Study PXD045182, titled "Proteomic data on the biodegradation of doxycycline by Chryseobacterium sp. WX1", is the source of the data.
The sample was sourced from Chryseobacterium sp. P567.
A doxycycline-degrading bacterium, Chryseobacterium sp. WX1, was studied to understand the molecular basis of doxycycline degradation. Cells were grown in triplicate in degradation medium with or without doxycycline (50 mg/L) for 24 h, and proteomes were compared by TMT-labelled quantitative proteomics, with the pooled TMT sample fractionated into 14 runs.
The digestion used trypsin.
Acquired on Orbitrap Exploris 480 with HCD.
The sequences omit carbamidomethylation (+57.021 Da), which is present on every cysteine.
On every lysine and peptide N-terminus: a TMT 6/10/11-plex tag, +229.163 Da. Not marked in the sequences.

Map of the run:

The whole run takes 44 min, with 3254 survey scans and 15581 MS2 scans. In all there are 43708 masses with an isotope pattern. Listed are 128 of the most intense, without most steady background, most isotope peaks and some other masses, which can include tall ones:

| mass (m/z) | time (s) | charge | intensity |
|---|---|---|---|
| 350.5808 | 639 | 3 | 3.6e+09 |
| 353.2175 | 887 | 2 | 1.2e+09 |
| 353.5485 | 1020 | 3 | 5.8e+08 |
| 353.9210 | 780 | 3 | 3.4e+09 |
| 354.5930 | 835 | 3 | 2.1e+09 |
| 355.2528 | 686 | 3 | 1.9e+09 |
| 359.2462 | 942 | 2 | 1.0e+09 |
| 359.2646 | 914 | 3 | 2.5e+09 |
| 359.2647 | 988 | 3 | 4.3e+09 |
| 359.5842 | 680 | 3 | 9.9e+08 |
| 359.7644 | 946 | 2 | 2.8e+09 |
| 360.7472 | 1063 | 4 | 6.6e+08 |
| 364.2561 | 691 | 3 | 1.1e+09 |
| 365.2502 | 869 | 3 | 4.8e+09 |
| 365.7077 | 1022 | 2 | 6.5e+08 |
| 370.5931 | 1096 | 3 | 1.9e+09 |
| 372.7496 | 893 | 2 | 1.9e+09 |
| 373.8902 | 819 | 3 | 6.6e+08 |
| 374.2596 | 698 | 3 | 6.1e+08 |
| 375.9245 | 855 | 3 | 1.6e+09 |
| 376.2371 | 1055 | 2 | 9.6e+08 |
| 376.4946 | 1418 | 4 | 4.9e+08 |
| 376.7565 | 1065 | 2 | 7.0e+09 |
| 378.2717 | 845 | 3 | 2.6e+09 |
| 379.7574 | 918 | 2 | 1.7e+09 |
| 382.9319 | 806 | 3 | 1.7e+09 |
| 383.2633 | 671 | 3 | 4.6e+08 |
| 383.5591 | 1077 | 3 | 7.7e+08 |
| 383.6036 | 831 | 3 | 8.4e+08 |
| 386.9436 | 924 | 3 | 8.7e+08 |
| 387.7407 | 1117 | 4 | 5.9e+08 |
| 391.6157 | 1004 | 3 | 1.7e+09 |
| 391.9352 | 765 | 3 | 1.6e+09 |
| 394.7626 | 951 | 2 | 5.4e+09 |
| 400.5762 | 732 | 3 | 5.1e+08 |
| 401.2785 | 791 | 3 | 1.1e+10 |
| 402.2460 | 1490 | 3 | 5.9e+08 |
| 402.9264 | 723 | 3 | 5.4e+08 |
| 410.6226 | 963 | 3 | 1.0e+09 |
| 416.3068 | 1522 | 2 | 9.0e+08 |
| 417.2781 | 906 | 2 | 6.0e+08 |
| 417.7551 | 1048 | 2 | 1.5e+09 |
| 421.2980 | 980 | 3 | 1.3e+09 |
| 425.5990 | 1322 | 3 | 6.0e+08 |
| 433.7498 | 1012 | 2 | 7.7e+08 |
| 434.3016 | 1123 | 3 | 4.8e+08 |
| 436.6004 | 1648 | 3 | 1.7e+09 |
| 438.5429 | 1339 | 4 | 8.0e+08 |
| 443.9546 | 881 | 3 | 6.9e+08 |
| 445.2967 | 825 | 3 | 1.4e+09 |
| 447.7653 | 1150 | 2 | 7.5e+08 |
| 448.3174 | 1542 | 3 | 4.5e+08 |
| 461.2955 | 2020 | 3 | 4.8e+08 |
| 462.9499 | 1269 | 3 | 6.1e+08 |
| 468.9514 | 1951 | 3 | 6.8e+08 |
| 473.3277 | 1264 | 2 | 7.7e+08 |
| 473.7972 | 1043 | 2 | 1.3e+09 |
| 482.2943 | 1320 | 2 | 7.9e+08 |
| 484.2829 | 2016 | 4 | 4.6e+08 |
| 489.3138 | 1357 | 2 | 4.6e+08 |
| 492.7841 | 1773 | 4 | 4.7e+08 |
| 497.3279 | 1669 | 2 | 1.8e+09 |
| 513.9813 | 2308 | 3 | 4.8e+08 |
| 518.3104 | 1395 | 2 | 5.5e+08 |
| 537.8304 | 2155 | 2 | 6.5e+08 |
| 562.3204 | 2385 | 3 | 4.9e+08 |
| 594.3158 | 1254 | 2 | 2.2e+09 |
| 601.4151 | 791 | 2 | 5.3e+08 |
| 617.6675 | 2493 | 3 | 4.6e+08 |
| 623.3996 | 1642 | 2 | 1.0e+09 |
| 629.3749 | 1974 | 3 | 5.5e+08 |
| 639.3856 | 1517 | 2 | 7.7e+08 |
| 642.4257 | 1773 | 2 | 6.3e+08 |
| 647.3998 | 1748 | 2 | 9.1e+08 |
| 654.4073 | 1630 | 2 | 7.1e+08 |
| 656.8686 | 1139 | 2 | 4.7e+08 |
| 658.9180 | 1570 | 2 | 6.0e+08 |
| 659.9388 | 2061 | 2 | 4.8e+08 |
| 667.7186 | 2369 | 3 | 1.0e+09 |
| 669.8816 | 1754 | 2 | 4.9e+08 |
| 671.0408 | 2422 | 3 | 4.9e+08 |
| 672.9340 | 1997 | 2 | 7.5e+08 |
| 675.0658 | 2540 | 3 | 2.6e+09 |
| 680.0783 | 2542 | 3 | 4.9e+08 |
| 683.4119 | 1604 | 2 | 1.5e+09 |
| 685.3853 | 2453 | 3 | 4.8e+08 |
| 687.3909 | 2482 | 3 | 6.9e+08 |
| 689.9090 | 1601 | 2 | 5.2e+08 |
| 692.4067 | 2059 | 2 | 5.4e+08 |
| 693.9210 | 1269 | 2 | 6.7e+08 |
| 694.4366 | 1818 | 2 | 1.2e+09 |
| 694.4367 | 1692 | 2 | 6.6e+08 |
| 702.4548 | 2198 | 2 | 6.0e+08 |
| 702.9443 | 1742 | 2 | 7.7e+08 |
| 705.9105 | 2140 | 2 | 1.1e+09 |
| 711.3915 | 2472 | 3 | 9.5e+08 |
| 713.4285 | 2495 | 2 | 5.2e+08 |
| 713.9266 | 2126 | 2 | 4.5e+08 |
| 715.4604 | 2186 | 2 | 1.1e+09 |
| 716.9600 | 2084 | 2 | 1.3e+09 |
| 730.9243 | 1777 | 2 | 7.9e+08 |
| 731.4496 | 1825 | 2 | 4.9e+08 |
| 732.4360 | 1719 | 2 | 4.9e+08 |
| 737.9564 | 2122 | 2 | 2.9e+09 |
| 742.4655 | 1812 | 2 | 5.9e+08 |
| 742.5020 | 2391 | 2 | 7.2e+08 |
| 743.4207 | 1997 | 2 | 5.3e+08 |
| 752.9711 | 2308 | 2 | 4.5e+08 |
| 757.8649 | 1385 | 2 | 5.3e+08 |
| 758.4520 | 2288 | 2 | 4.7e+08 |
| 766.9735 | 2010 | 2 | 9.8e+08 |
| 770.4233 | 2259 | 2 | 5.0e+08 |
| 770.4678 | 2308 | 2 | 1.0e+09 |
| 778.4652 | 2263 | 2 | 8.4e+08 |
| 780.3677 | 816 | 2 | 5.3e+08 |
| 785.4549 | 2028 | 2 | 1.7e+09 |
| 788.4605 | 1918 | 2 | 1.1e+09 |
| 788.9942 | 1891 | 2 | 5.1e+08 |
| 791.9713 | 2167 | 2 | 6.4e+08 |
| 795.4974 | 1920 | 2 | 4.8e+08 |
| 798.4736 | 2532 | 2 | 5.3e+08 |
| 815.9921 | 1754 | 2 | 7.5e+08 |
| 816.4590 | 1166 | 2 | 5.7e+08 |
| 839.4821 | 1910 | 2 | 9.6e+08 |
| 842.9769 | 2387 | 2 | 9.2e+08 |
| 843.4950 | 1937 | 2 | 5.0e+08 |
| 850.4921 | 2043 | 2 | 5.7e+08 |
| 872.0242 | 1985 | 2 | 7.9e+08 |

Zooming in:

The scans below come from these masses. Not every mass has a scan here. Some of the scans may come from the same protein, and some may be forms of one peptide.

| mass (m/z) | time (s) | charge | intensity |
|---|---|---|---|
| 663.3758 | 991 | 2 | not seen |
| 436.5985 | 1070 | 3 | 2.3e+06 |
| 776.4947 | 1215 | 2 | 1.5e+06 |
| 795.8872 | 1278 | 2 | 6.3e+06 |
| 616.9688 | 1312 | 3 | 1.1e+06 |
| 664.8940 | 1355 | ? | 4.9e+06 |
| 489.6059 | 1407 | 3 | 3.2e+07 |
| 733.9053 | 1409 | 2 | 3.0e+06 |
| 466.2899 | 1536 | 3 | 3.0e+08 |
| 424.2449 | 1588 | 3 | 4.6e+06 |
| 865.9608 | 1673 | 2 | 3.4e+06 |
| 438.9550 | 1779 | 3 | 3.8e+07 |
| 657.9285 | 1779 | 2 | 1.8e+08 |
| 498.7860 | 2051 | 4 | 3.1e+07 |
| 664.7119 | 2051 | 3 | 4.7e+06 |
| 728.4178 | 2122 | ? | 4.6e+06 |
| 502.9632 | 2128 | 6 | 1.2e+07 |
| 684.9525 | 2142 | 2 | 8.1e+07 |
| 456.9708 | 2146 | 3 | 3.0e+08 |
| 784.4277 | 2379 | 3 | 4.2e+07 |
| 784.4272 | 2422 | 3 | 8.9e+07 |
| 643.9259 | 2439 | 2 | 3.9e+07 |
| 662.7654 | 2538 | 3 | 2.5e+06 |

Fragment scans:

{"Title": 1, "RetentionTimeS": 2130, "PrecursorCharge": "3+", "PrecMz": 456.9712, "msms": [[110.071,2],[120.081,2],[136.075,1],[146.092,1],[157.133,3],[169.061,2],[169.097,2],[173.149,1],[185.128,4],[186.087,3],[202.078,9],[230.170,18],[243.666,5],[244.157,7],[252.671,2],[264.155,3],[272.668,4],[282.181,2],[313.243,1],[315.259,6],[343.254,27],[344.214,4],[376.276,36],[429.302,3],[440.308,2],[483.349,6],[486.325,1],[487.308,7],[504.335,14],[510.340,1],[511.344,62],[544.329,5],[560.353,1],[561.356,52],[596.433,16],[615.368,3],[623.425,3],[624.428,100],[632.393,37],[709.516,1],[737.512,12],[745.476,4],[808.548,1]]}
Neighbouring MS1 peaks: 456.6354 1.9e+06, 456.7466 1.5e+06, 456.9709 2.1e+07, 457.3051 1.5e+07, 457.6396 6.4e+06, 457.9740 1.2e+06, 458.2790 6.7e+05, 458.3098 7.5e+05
Leading candidate: LPAIIAGQK
ID confidence: high
Alternative assignments: none
Interpreted peaks: y1 at 376.276, y2 at 504.335, y2++ at 252.671, y3 at 561.356, y4 at 632.393, y5 at 745.476, b1 at 343.254, b2 at 440.308, b3 at 511.344, b4 at 624.428, b5 at 737.512, b6 at 808.548, y2-H2O at 486.325, y2-NH3 at 487.308, y2-NH3++ at 244.157, y3-NH3 at 544.329, y3-NH3++ at 272.668, y4-NH3 at 615.368, a1 at 315.259, a3 at 483.349, a4 at 596.433, a5 at 709.516, internal-AI-CO at 157.133, internal-PA at 169.097, internal-AI at 185.128, internal-GQ at 186.087, internal-PAI at 282.181, cleaved tag at 230.170

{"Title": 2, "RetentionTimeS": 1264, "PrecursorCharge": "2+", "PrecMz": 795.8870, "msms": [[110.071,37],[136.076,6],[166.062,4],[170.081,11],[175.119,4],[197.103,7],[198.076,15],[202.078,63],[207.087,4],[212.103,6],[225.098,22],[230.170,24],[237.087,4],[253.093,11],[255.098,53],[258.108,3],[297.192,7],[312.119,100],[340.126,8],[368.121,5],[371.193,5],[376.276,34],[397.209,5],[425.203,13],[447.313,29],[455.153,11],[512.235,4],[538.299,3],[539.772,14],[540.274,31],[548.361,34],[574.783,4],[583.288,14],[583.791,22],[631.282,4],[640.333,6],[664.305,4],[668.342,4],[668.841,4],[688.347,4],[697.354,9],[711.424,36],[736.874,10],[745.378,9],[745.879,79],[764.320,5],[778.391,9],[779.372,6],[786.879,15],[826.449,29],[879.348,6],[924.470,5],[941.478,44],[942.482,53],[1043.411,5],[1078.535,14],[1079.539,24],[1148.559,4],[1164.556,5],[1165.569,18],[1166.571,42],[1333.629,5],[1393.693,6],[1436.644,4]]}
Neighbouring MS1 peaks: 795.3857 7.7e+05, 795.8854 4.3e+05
Leading candidate: not identified

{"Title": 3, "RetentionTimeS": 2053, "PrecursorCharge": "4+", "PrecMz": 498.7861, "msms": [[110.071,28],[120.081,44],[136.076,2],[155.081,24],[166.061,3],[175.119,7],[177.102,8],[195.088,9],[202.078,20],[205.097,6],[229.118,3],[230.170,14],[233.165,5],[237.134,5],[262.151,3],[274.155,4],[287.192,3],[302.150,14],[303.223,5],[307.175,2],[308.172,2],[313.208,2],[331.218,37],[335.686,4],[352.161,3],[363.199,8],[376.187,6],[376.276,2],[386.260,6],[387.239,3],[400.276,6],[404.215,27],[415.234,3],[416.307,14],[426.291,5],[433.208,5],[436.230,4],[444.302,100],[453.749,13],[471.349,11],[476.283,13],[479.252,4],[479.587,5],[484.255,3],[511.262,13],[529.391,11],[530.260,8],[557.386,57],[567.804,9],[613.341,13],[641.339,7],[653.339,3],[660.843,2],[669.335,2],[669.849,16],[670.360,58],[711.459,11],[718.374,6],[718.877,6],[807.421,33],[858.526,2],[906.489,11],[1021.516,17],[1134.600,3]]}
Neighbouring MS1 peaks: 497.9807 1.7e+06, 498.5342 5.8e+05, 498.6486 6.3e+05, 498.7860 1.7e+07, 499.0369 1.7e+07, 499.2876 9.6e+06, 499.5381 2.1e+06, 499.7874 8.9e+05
Leading candidate: TLLPGFIDVHGHLTSR
ID confidence: high
Alternative assignments: none
Interpreted peaks: y1 at 175.119, y2 at 262.151, y3 at 363.199, y4 at 476.283, y5 at 613.341, y5++ at 307.175, y6 at 670.360, y6++ at 335.686, y7 at 807.421, y7++ at 404.215, y8 at 906.489, y8++ at 453.749, y9 at 1021.516, y9++ at 511.262, y10 at 1134.600, y10++ at 567.804, y11++ at 641.339, y12++ at 669.849, y13++ at 718.374, y13+++ at 479.252, b1 at 331.218, b2 at 444.302, b3 at 557.386, b5 at 711.459, b6 at 858.526, y6-NH3 at 653.339, y12-H2O++ at 660.843, b2-H2O at 426.291, a1 at 303.223, a2 at 416.307, a3 at 529.391, internal-PG at 155.081, internal-GF-CO at 177.102, internal-HG at 195.088, internal-GF at 205.097, internal-ID at 229.118, internal-VH at 237.134, internal-PGF at 302.150, internal-GHL at 308.172, internal-DVH at 352.161, internal-FID at 376.187, internal-LPGF at 415.234, internal-GFID at 433.208, internal-PGFID at 530.260, H immonium at 110.071, F immonium at 120.081, cleaved tag at 230.170, y13+++ 13C at 479.587, y13++ 13C at 718.877

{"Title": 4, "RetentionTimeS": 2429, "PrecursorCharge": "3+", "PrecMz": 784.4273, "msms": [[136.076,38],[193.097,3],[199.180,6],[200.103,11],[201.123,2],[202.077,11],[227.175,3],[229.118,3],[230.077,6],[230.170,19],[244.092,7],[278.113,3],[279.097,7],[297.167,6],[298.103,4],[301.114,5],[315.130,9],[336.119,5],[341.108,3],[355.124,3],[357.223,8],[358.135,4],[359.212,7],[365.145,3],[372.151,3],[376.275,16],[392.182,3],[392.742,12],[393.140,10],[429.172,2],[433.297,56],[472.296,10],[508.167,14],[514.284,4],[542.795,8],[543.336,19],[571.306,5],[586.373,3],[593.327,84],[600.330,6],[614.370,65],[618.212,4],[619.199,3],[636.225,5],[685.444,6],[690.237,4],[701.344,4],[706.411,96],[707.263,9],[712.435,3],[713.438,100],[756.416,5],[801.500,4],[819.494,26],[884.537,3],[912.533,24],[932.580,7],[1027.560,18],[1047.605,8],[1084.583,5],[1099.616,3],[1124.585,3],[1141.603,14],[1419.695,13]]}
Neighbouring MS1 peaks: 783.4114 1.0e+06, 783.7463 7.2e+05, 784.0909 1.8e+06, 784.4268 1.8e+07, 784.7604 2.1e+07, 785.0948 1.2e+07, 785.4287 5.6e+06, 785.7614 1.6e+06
Leading candidate: EIAAVAQN[Deamidated]GGYDLILCGK
ID confidence: high
Alternative assignments: none
Interpreted peaks: y1 at 376.275, y2 at 433.297, y3 at 593.327, y3++ at 297.167, y4 at 706.411, y5 at 819.494, y6 at 932.580, y7 at 1047.605, b1 at 359.212, b2 at 472.296, b3 at 543.336, b4 at 614.370, b5 at 713.438, b7 at 912.533, b8 at 1027.560, b9 at 1084.583, b10 at 1141.603, b12 at 1419.695, b10-NH3 at 1124.585, a4 at 586.373, a5 at 685.444, a7 at 884.537, internal-LI-CO at 199.180, internal-AQ at 200.103, internal-DL-CO at 201.123, internal-LI at 227.175, internal-DL at 229.118, internal-N[Deamidated]GG at 230.077, internal-QN[Deamidated] at 244.092, internal-GGY at 278.113, internal-YD at 279.097, internal-QN[Deamidated]G at 301.114, internal-AQN[Deamidated] at 315.130, internal-GYD at 336.119, internal-QN[Deamidated]GG at 358.135, internal-AQN[Deamidated]G at 372.151, internal-YDL at 392.182, internal-N[Deamidated]GGY at 393.140, Y immonium at 136.076, cleaved tag at 230.170

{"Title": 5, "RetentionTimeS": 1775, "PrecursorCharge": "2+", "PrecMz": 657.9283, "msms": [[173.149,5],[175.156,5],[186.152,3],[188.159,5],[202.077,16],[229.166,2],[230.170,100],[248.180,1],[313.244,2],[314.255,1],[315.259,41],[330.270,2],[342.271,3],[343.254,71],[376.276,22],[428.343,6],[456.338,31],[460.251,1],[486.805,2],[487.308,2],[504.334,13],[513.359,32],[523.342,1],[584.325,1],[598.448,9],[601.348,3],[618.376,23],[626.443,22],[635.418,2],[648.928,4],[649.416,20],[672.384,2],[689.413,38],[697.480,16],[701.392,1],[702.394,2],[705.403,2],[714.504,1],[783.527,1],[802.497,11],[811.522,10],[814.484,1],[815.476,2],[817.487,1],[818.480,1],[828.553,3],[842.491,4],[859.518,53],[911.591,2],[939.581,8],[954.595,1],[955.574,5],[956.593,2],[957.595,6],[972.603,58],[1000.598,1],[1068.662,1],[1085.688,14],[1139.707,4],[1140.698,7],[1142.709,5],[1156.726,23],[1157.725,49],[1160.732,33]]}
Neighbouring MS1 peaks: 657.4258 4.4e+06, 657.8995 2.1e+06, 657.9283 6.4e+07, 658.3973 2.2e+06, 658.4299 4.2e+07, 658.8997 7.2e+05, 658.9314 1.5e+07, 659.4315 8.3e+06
Leading candidate: IIGIANQK
ID confidence: high
Alternative assignments: none
Interpreted peaks: y1 at 376.276, y2 at 504.334, y3 at 618.376, y4 at 689.413, y5 at 802.497, y6 at 859.518, y7 at 972.603, y7++ at 486.805, b1 at 343.254, b2 at 456.338, b3 at 513.359, b4 at 626.443, b5 at 697.480, b6 at 811.522, b7 at 939.581, y2-NH3 at 487.308, y3-NH3 at 601.348, y4-NH3 at 672.384, y6-NH3 at 842.491, y7-NH3 at 955.574, a1 at 315.259, a2 at 428.343, a4 at 598.448, a6 at 783.527, a7 at 911.591, precursor-H2O++ at 648.928, precursor-NH3++ at 649.416, cleaved tag at 230.170

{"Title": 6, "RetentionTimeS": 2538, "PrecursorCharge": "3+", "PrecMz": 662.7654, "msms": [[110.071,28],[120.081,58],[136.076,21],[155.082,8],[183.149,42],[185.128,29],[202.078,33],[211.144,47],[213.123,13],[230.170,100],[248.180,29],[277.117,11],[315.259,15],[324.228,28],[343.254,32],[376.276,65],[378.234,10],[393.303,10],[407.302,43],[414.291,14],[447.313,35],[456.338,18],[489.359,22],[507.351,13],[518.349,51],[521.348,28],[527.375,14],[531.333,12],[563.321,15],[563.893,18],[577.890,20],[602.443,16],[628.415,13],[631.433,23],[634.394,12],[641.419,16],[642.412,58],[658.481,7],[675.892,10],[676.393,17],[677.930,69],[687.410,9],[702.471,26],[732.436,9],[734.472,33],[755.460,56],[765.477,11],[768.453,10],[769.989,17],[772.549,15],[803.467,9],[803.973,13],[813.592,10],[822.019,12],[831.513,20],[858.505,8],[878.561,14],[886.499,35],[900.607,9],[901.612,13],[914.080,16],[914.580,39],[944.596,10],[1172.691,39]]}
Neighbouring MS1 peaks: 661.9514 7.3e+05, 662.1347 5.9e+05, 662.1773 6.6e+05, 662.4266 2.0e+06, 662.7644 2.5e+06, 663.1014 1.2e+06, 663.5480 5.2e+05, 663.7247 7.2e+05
Leading candidate: LLKPMLEAIAAK selected as M+1
ID confidence: high
Alternative assignments: none
Interpreted peaks: y1 at 376.276, y2 at 447.313, y3 at 518.349, y4 at 631.433, y5 at 702.471, y6 at 831.513, y7 at 944.596, y9 at 1172.691, y10++ at 765.477, y11++ at 822.019, b1 at 343.254, b2 at 456.338, b3 at 813.592, b3++ at 407.302, b5++ at 521.348, b6++ at 577.890, b7++ at 642.412, b8++ at 677.930, b9++ at 734.472, b10++ at 769.989, a1 at 315.259, internal-AI at 185.128, cleaved tag at 230.170

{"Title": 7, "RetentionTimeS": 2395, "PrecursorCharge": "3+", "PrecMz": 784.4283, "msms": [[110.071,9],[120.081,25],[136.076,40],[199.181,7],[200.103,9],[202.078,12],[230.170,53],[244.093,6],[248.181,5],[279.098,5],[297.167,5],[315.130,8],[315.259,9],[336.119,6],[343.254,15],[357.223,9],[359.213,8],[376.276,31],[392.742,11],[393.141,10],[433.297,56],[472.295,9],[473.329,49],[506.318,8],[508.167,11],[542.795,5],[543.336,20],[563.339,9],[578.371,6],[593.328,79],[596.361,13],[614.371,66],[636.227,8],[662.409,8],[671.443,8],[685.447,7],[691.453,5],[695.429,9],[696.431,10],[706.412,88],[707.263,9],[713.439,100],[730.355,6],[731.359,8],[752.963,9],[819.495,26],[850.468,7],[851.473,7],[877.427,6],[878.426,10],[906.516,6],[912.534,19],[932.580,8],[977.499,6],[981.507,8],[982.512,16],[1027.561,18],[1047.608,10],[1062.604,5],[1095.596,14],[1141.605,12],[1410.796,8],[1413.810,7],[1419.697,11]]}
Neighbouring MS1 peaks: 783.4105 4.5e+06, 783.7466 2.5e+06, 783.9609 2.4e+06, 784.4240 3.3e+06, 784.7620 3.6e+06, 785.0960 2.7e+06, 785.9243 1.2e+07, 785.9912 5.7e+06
The same precursor as scan 4. Recurring here: that scan's y1, y2, y3, y3++, y4, y5, y6 and y7.
Leading candidate: EIAAVAQN[Deamidated]GGYDLILCGK
ID confidence: high
Alternative assignments: none
Interpreted peaks: y1 at 376.276, y2 at 433.297, y3 at 593.328, y3++ at 297.167, y4 at 706.412, y5 at 819.495, y6 at 932.580, y7 at 1047.608, b1 at 359.213, b2 at 472.295, b3 at 543.336, b4 at 614.371, b5 at 713.439, b7 at 912.534, b8 at 1027.561, b10 at 1141.605, b12 at 1419.697, b4-H2O at 596.361, b5-H2O at 695.429, a5 at 685.447, internal-AQ at 200.103, internal-QN[Deamidated] at 244.093, internal-YD at 279.098, internal-AQN[Deamidated] at 315.130, internal-GYD at 336.119, internal-N[Deamidated]GGY at 393.141, Y immonium at 136.076, cleaved tag at 230.170

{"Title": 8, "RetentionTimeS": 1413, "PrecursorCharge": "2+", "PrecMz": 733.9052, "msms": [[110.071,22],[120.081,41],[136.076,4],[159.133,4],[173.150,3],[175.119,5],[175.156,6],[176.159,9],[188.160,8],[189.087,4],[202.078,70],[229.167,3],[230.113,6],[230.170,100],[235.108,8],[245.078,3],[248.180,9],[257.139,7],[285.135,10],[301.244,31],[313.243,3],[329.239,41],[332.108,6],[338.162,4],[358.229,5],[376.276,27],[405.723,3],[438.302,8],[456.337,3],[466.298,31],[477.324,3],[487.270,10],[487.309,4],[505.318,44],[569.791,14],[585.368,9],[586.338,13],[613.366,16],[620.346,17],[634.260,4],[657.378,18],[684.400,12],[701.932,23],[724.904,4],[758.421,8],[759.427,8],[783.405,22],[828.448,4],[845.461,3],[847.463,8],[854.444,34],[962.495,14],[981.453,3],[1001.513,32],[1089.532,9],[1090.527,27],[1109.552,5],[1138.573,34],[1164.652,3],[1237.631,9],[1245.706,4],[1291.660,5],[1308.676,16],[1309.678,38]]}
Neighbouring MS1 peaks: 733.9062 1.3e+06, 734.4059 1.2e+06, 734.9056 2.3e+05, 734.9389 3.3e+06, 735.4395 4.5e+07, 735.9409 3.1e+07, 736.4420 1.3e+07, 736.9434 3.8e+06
Leading candidate: VHFAYDEK
ID confidence: high
Alternative assignments: none
Interpreted peaks: y1 at 376.276, y2 at 505.318, y3 at 620.346, y4 at 783.405, y5 at 854.444, y6 at 1001.513, y7 at 1138.573, y7++ at 569.791, b1 at 329.239, b2 at 466.298, b3 at 613.366, b4 at 684.400, b5 at 847.463, b6 at 962.495, y2-H2O at 487.309, a1 at 301.244, a2 at 438.302, a3 at 585.368, precursor-H2O++ at 724.904, internal-AY at 235.108, internal-DE at 245.078, internal-HF-CO at 257.139, internal-HF at 285.135, H immonium at 110.071, F immonium at 120.081, Y immonium at 136.076, cleaved tag at 230.170

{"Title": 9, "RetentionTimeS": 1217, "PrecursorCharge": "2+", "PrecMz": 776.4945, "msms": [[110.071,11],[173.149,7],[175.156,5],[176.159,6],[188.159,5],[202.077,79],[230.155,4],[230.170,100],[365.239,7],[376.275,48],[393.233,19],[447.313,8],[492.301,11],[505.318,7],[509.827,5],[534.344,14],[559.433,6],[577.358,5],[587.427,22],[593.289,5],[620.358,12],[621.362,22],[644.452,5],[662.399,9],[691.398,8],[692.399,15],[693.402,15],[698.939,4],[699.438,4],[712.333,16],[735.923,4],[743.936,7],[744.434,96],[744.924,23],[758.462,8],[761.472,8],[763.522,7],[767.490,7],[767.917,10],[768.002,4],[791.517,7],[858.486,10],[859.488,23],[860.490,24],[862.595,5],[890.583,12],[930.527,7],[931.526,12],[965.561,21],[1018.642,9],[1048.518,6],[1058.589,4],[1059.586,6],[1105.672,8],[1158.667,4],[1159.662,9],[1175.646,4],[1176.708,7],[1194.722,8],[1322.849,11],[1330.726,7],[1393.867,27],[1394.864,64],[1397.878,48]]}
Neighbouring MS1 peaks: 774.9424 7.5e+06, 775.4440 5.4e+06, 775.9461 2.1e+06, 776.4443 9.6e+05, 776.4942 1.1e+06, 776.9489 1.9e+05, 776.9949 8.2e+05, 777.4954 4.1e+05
Leading candidate: KGFVQSAK
ID confidence: high
Alternative assignments: none
Interpreted peaks: y1 at 376.275, y2 at 447.313, y3 at 534.344, y4 at 662.399, y5 at 761.472, y7 at 965.561, b1 at 587.427, b2 at 644.452, b3 at 791.517, b4 at 890.583, b5 at 1018.642, b5++ at 509.827, b6 at 1105.672, b7 at 1176.708, a1 at 559.433, a3 at 763.522, a4 at 862.595, precursor-H2O++ at 767.490, cleaved tag at 230.170

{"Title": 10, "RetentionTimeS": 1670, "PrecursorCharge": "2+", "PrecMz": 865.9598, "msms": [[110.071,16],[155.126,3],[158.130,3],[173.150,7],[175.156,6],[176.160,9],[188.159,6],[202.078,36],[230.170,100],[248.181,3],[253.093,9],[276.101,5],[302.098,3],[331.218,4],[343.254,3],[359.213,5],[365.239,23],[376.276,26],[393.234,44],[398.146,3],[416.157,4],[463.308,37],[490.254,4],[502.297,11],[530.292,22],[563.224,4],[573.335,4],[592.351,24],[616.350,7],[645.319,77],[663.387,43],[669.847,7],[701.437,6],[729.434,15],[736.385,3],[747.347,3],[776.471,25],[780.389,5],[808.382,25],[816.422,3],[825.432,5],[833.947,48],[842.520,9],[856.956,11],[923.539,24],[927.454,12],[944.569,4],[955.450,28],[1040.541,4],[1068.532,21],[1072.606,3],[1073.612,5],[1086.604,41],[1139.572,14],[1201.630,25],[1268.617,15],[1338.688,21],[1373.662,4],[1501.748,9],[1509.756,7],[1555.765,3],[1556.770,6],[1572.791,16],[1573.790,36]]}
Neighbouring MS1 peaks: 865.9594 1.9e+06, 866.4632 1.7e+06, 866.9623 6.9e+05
Leading candidate: YHDYFLAESK
ID confidence: high
Alternative assignments: none
Interpreted peaks: y1 at 376.276, y2 at 463.308, y3 at 592.351, y4 at 663.387, y5 at 776.471, y6 at 923.539, y7 at 1086.604, y8 at 1201.630, y9 at 1338.688, y9++ at 669.847, b1 at 393.234, b2 at 530.292, b3 at 645.319, b4 at 808.382, b5 at 955.450, b6 at 1068.532, b7 at 1139.572, b8 at 1268.617, a1 at 365.239, a2 at 502.297, a4 at 780.389, a5 at 927.454, a6 at 1040.541, precursor-H2O++ at 856.956, internal-HD at 253.093, internal-HDY at 416.157, internal-HDYF at 563.224, H immonium at 110.071, cleaved tag at 230.170

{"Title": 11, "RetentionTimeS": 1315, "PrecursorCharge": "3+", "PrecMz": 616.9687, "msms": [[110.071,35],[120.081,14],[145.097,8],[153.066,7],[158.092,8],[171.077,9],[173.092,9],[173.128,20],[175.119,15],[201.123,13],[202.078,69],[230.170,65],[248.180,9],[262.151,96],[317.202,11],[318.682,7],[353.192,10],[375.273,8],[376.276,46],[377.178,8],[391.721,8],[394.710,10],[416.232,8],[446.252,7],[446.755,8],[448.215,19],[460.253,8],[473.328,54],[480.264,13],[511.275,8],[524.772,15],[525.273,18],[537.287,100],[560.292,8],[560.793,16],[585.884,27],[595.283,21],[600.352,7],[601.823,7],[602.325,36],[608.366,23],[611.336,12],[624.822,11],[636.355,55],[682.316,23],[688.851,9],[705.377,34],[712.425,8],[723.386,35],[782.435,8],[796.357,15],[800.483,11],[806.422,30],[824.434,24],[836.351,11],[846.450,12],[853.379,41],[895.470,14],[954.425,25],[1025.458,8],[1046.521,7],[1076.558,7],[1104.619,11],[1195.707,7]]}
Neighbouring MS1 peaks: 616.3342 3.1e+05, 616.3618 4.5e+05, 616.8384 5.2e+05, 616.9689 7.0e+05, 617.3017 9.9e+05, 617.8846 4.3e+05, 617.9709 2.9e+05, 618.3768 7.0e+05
Leading candidate: SYGVSTATGSSFADNR
ID confidence: high
Alternative assignments: none
Interpreted peaks: y1 at 175.119, y7 at 796.357, y8 at 853.379, y9 at 954.425, y10 at 1025.458, b1 at 317.202, b2 at 480.264, b3 at 537.287, b4 at 636.355, b5 at 723.386, b6 at 824.434, b7 at 895.470, y1-NH3 at 158.092, y8-NH3 at 836.351, b5-H2O at 705.377, b6-H2O at 806.422, F immonium at 120.081, cleaved tag at 230.170

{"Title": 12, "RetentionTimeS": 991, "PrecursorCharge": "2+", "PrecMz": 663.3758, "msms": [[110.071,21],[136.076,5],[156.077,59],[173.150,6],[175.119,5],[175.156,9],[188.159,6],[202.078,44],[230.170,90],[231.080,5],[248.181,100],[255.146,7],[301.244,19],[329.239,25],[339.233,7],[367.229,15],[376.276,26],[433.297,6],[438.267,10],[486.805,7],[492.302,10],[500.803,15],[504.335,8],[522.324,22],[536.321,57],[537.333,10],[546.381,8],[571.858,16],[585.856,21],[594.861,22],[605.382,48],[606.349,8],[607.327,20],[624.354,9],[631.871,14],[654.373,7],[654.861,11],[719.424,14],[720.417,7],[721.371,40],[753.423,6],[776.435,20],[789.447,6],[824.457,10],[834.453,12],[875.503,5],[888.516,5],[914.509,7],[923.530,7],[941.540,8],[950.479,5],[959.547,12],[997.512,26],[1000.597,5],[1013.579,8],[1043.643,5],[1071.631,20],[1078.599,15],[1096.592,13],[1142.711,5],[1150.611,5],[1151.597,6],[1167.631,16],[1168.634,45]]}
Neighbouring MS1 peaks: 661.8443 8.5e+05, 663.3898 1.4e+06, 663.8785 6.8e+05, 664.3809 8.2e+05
Leading candidate: VYN[Deamidated]NTQK
ID confidence: medium
Alternative assignments: VYNN[Deamidated]TQK (very low)
The doubt is over which residue is modified.
Interpreted peaks for the first candidate: y1 at 376.276, y2 at 504.335, y3 at 605.382, y4 at 719.424, y5 at 834.453, y6 at 997.512, b1 at 329.239, b2 at 492.302, b3 at 607.327, b4 at 721.371, b6 at 950.479, a1 at 301.244, precursor-H2O++ at 654.373, precursor-NH3++ at 654.861, Y immonium at 136.076, cleaved tag at 230.170

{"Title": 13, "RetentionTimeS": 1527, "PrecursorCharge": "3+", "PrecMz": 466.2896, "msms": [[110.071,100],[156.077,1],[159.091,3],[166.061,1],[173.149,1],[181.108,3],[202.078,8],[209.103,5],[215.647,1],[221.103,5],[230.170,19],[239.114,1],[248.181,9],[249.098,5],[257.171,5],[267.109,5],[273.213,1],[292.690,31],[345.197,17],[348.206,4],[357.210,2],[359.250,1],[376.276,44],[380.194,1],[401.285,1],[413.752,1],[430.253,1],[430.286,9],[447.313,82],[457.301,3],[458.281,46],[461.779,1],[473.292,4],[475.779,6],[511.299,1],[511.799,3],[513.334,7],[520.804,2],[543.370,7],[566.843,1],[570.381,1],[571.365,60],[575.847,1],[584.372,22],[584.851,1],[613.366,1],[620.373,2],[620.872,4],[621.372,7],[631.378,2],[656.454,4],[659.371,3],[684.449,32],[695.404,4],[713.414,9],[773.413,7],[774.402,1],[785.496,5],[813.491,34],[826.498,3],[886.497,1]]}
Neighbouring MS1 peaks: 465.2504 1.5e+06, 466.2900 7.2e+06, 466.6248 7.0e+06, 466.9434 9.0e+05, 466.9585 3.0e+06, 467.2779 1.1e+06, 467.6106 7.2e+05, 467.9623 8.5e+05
Leading candidate: DIILEHAK
ID confidence: high
Alternative assignments: none
Interpreted peaks: y1 at 376.276, y2 at 447.313, y3 at 584.372, y3++ at 292.690, y4 at 713.414, y4++ at 357.210, y5 at 826.498, y5++ at 413.752, b1 at 345.197, b2 at 458.281, b3 at 571.365, b4 at 684.449, b5 at 813.491, b6++ at 475.779, b7++ at 511.299, y1-NH3 at 359.250, y2-NH3++ at 215.647, y4-H2O at 695.404, y4-H2O++ at 348.206, y6-NH3++ at 461.779, a2 at 430.286, a3 at 543.370, a4 at 656.454, a5 at 785.496, internal-HA-CO at 181.108, internal-HA at 209.103, internal-EH-CO at 239.114, internal-EH-H2O at 249.098, internal-EH at 267.109, internal-LEH at 380.194, H immonium at 110.071, cleaved tag at 230.170

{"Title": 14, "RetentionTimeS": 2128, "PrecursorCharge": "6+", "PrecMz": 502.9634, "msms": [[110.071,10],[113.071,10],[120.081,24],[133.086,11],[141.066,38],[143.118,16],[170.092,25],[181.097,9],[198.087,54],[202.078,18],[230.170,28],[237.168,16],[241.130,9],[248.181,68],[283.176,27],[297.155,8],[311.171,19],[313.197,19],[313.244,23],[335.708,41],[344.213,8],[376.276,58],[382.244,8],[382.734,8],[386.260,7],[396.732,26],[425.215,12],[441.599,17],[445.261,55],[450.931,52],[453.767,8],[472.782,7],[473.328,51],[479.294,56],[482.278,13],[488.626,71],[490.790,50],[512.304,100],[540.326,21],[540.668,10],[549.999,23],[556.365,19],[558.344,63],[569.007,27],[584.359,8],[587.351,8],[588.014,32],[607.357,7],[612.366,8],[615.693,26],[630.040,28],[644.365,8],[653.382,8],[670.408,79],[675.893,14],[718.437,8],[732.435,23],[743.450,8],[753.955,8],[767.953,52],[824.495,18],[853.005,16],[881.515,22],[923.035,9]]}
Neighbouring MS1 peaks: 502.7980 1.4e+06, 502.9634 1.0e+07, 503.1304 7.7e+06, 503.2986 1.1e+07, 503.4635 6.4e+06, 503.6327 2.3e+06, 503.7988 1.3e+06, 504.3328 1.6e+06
Leading candidate: none found

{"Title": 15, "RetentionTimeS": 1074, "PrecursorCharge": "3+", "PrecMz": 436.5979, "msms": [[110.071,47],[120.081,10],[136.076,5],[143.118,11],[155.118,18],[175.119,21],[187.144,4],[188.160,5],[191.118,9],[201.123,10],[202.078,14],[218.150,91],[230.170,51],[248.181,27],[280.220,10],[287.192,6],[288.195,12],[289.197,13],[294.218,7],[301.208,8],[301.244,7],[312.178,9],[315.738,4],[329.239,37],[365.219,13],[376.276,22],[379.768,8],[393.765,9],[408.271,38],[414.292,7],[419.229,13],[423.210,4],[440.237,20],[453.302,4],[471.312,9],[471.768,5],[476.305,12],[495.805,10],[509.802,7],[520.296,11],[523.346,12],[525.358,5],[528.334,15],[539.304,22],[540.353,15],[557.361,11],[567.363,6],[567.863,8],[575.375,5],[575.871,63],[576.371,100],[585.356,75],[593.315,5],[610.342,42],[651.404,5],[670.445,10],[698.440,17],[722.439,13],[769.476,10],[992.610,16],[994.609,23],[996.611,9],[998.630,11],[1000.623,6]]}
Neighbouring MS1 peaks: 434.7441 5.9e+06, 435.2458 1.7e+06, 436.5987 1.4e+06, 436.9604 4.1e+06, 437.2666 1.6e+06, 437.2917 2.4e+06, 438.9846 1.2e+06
Leading candidate: ALGGGIAVQHR
ID confidence: high
Alternative assignments: none
Interpreted peaks: y1 at 175.119, y2 at 312.178, y3 at 440.237, y4 at 539.304, y5 at 610.342, b1 at 301.208, b2 at 414.292, b3 at 471.312, b4 at 528.334, b5 at 585.356, b6 at 698.440, b7 at 769.476, b9 at 996.611, y3-NH3 at 423.210, y5-NH3 at 593.315, b3-H2O at 453.302, a5 at 557.361, a6 at 670.445, H immonium at 110.071, cleaved tag at 230.170

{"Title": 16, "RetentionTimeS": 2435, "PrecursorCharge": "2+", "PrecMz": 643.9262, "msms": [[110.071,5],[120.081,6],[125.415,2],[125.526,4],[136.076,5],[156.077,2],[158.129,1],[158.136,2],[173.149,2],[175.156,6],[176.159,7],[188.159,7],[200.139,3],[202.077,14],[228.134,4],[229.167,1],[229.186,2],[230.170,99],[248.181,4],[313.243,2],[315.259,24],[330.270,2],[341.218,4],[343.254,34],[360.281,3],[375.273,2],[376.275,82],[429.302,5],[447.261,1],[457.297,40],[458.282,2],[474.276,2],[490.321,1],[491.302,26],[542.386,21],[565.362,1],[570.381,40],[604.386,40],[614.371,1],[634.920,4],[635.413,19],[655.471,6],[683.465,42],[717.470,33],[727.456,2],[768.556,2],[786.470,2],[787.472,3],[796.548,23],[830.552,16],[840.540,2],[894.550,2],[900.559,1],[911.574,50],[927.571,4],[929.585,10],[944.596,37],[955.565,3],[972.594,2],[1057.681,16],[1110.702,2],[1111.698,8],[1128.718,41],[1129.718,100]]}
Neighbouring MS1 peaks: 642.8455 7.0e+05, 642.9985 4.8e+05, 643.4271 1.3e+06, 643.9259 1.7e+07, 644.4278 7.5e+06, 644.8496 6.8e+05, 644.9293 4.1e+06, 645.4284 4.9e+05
Leading candidate: LNLLLDK
ID confidence: fairly high
Alternative assignments: LNIIIDK (very low)
I/L variants: identical fragment masses.
Interpreted peaks for the first candidate: y1 at 376.275, y2 at 491.302, y3 at 604.386, y4 at 717.470, y5 at 830.552, y6 at 944.596, b1 at 343.254, b2 at 457.297, b3 at 570.381, b4 at 683.465, b5 at 796.548, b6 at 911.574, y2-NH3 at 474.276, y6-NH3 at 927.571, b6-NH3 at 894.550, a1 at 315.259, a2 at 429.302, a3 at 542.386, a4 at 655.471, a5 at 768.556, precursor-H2O++ at 634.920, precursor-NH3++ at 635.413, internal-NL-CO at 200.139, internal-NL at 228.134, internal-NLL at 341.218, cleaved tag at 230.170

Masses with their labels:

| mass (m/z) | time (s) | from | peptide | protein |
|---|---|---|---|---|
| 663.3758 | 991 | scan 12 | VYN[Deamidated]NTQK (site uncertain) | Peptidase M23 (A0A411DSK9) |
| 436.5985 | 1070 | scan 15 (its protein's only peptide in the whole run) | ALGGGIAVQHR | Amidohydrolase (A0A411DKM5) (rests on one peptide) |
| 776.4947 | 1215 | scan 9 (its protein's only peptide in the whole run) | KGFVQSAK | Rrf2 family transcriptional regulator (A0A1Z3VZ29) (rests on one peptide) |
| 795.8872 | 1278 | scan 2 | unassigned | - |
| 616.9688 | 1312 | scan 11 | SYGVSTATGSSFADNR | Peptidase M23 (A0A411DSK9) |
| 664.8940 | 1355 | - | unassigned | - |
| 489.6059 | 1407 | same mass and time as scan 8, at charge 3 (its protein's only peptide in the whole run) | VHFAYDEK | ABC transporter ATP-binding protein (A0A411DHP8) (rests on one peptide) |
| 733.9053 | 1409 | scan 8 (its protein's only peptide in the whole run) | VHFAYDEK | ABC transporter ATP-binding protein (A0A411DHP8) (rests on one peptide) |
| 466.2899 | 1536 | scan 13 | DIILEHAK | Universal stress protein (A0A411DJZ1) |
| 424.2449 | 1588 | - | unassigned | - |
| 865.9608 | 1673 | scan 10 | YHDYFLAESK | GTP cyclohydrolase 1 type 2 homolog (A0A411DLH3) |
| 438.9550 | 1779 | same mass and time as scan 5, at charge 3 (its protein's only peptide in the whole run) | IIGIANQK | ParA family protein (A0A411DQW4) (rests on one peptide) |
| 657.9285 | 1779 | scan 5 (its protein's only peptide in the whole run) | IIGIANQK | ParA family protein (A0A411DQW4) (rests on one peptide) |
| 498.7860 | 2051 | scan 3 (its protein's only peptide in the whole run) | TLLPGFIDVHGHLTSR | Amidohydrolase (A0AAD1DU10) (rests on one peptide) |
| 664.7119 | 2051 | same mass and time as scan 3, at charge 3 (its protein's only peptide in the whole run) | TLLPGFIDVHGHLTSR | Amidohydrolase (A0AAD1DU10) (rests on one peptide) |
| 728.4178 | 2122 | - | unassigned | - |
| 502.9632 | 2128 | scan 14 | unassigned | - |
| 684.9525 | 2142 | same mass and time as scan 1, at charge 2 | LPAIIAGQK | a variant or close relative of Electron transfer flavoprotein subunit beta (A0A411DIA4) |
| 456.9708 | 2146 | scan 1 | LPAIIAGQK | a variant or close relative of Electron transfer flavoprotein subunit beta (A0A411DIA4) |
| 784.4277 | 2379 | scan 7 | EIAAVAQN[Deamidated]GGYDLILCGK | Electron transfer flavoprotein subunit beta (A0A411DIA4) |
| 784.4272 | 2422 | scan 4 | EIAAVAQN[Deamidated]GGYDLILCGK | Electron transfer flavoprotein subunit beta (A0A411DIA4) |
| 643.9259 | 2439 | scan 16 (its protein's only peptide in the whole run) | LNLLLDK | TetR/AcrR family transcriptional regulator (A0A411DSJ3) (rests on one peptide) |
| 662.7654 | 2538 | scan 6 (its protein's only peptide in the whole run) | LLKPMLEAIAAK selected as M+1 | gndA (rests on one peptide) |

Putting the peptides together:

- Scans 1, 4 and 7: 2 peptides of Electron transfer flavoprotein subunit beta (EU348_02610, A0A411DIA4, Chryseobacterium indologenes) or of its close relatives.
- Scans 11 and 12: 2 peptides of Peptidase M23 (EU348_19870, A0A411DSK9, Chryseobacterium indologenes). These scans cover residues 71-77 and 376-391 of its 520 residues.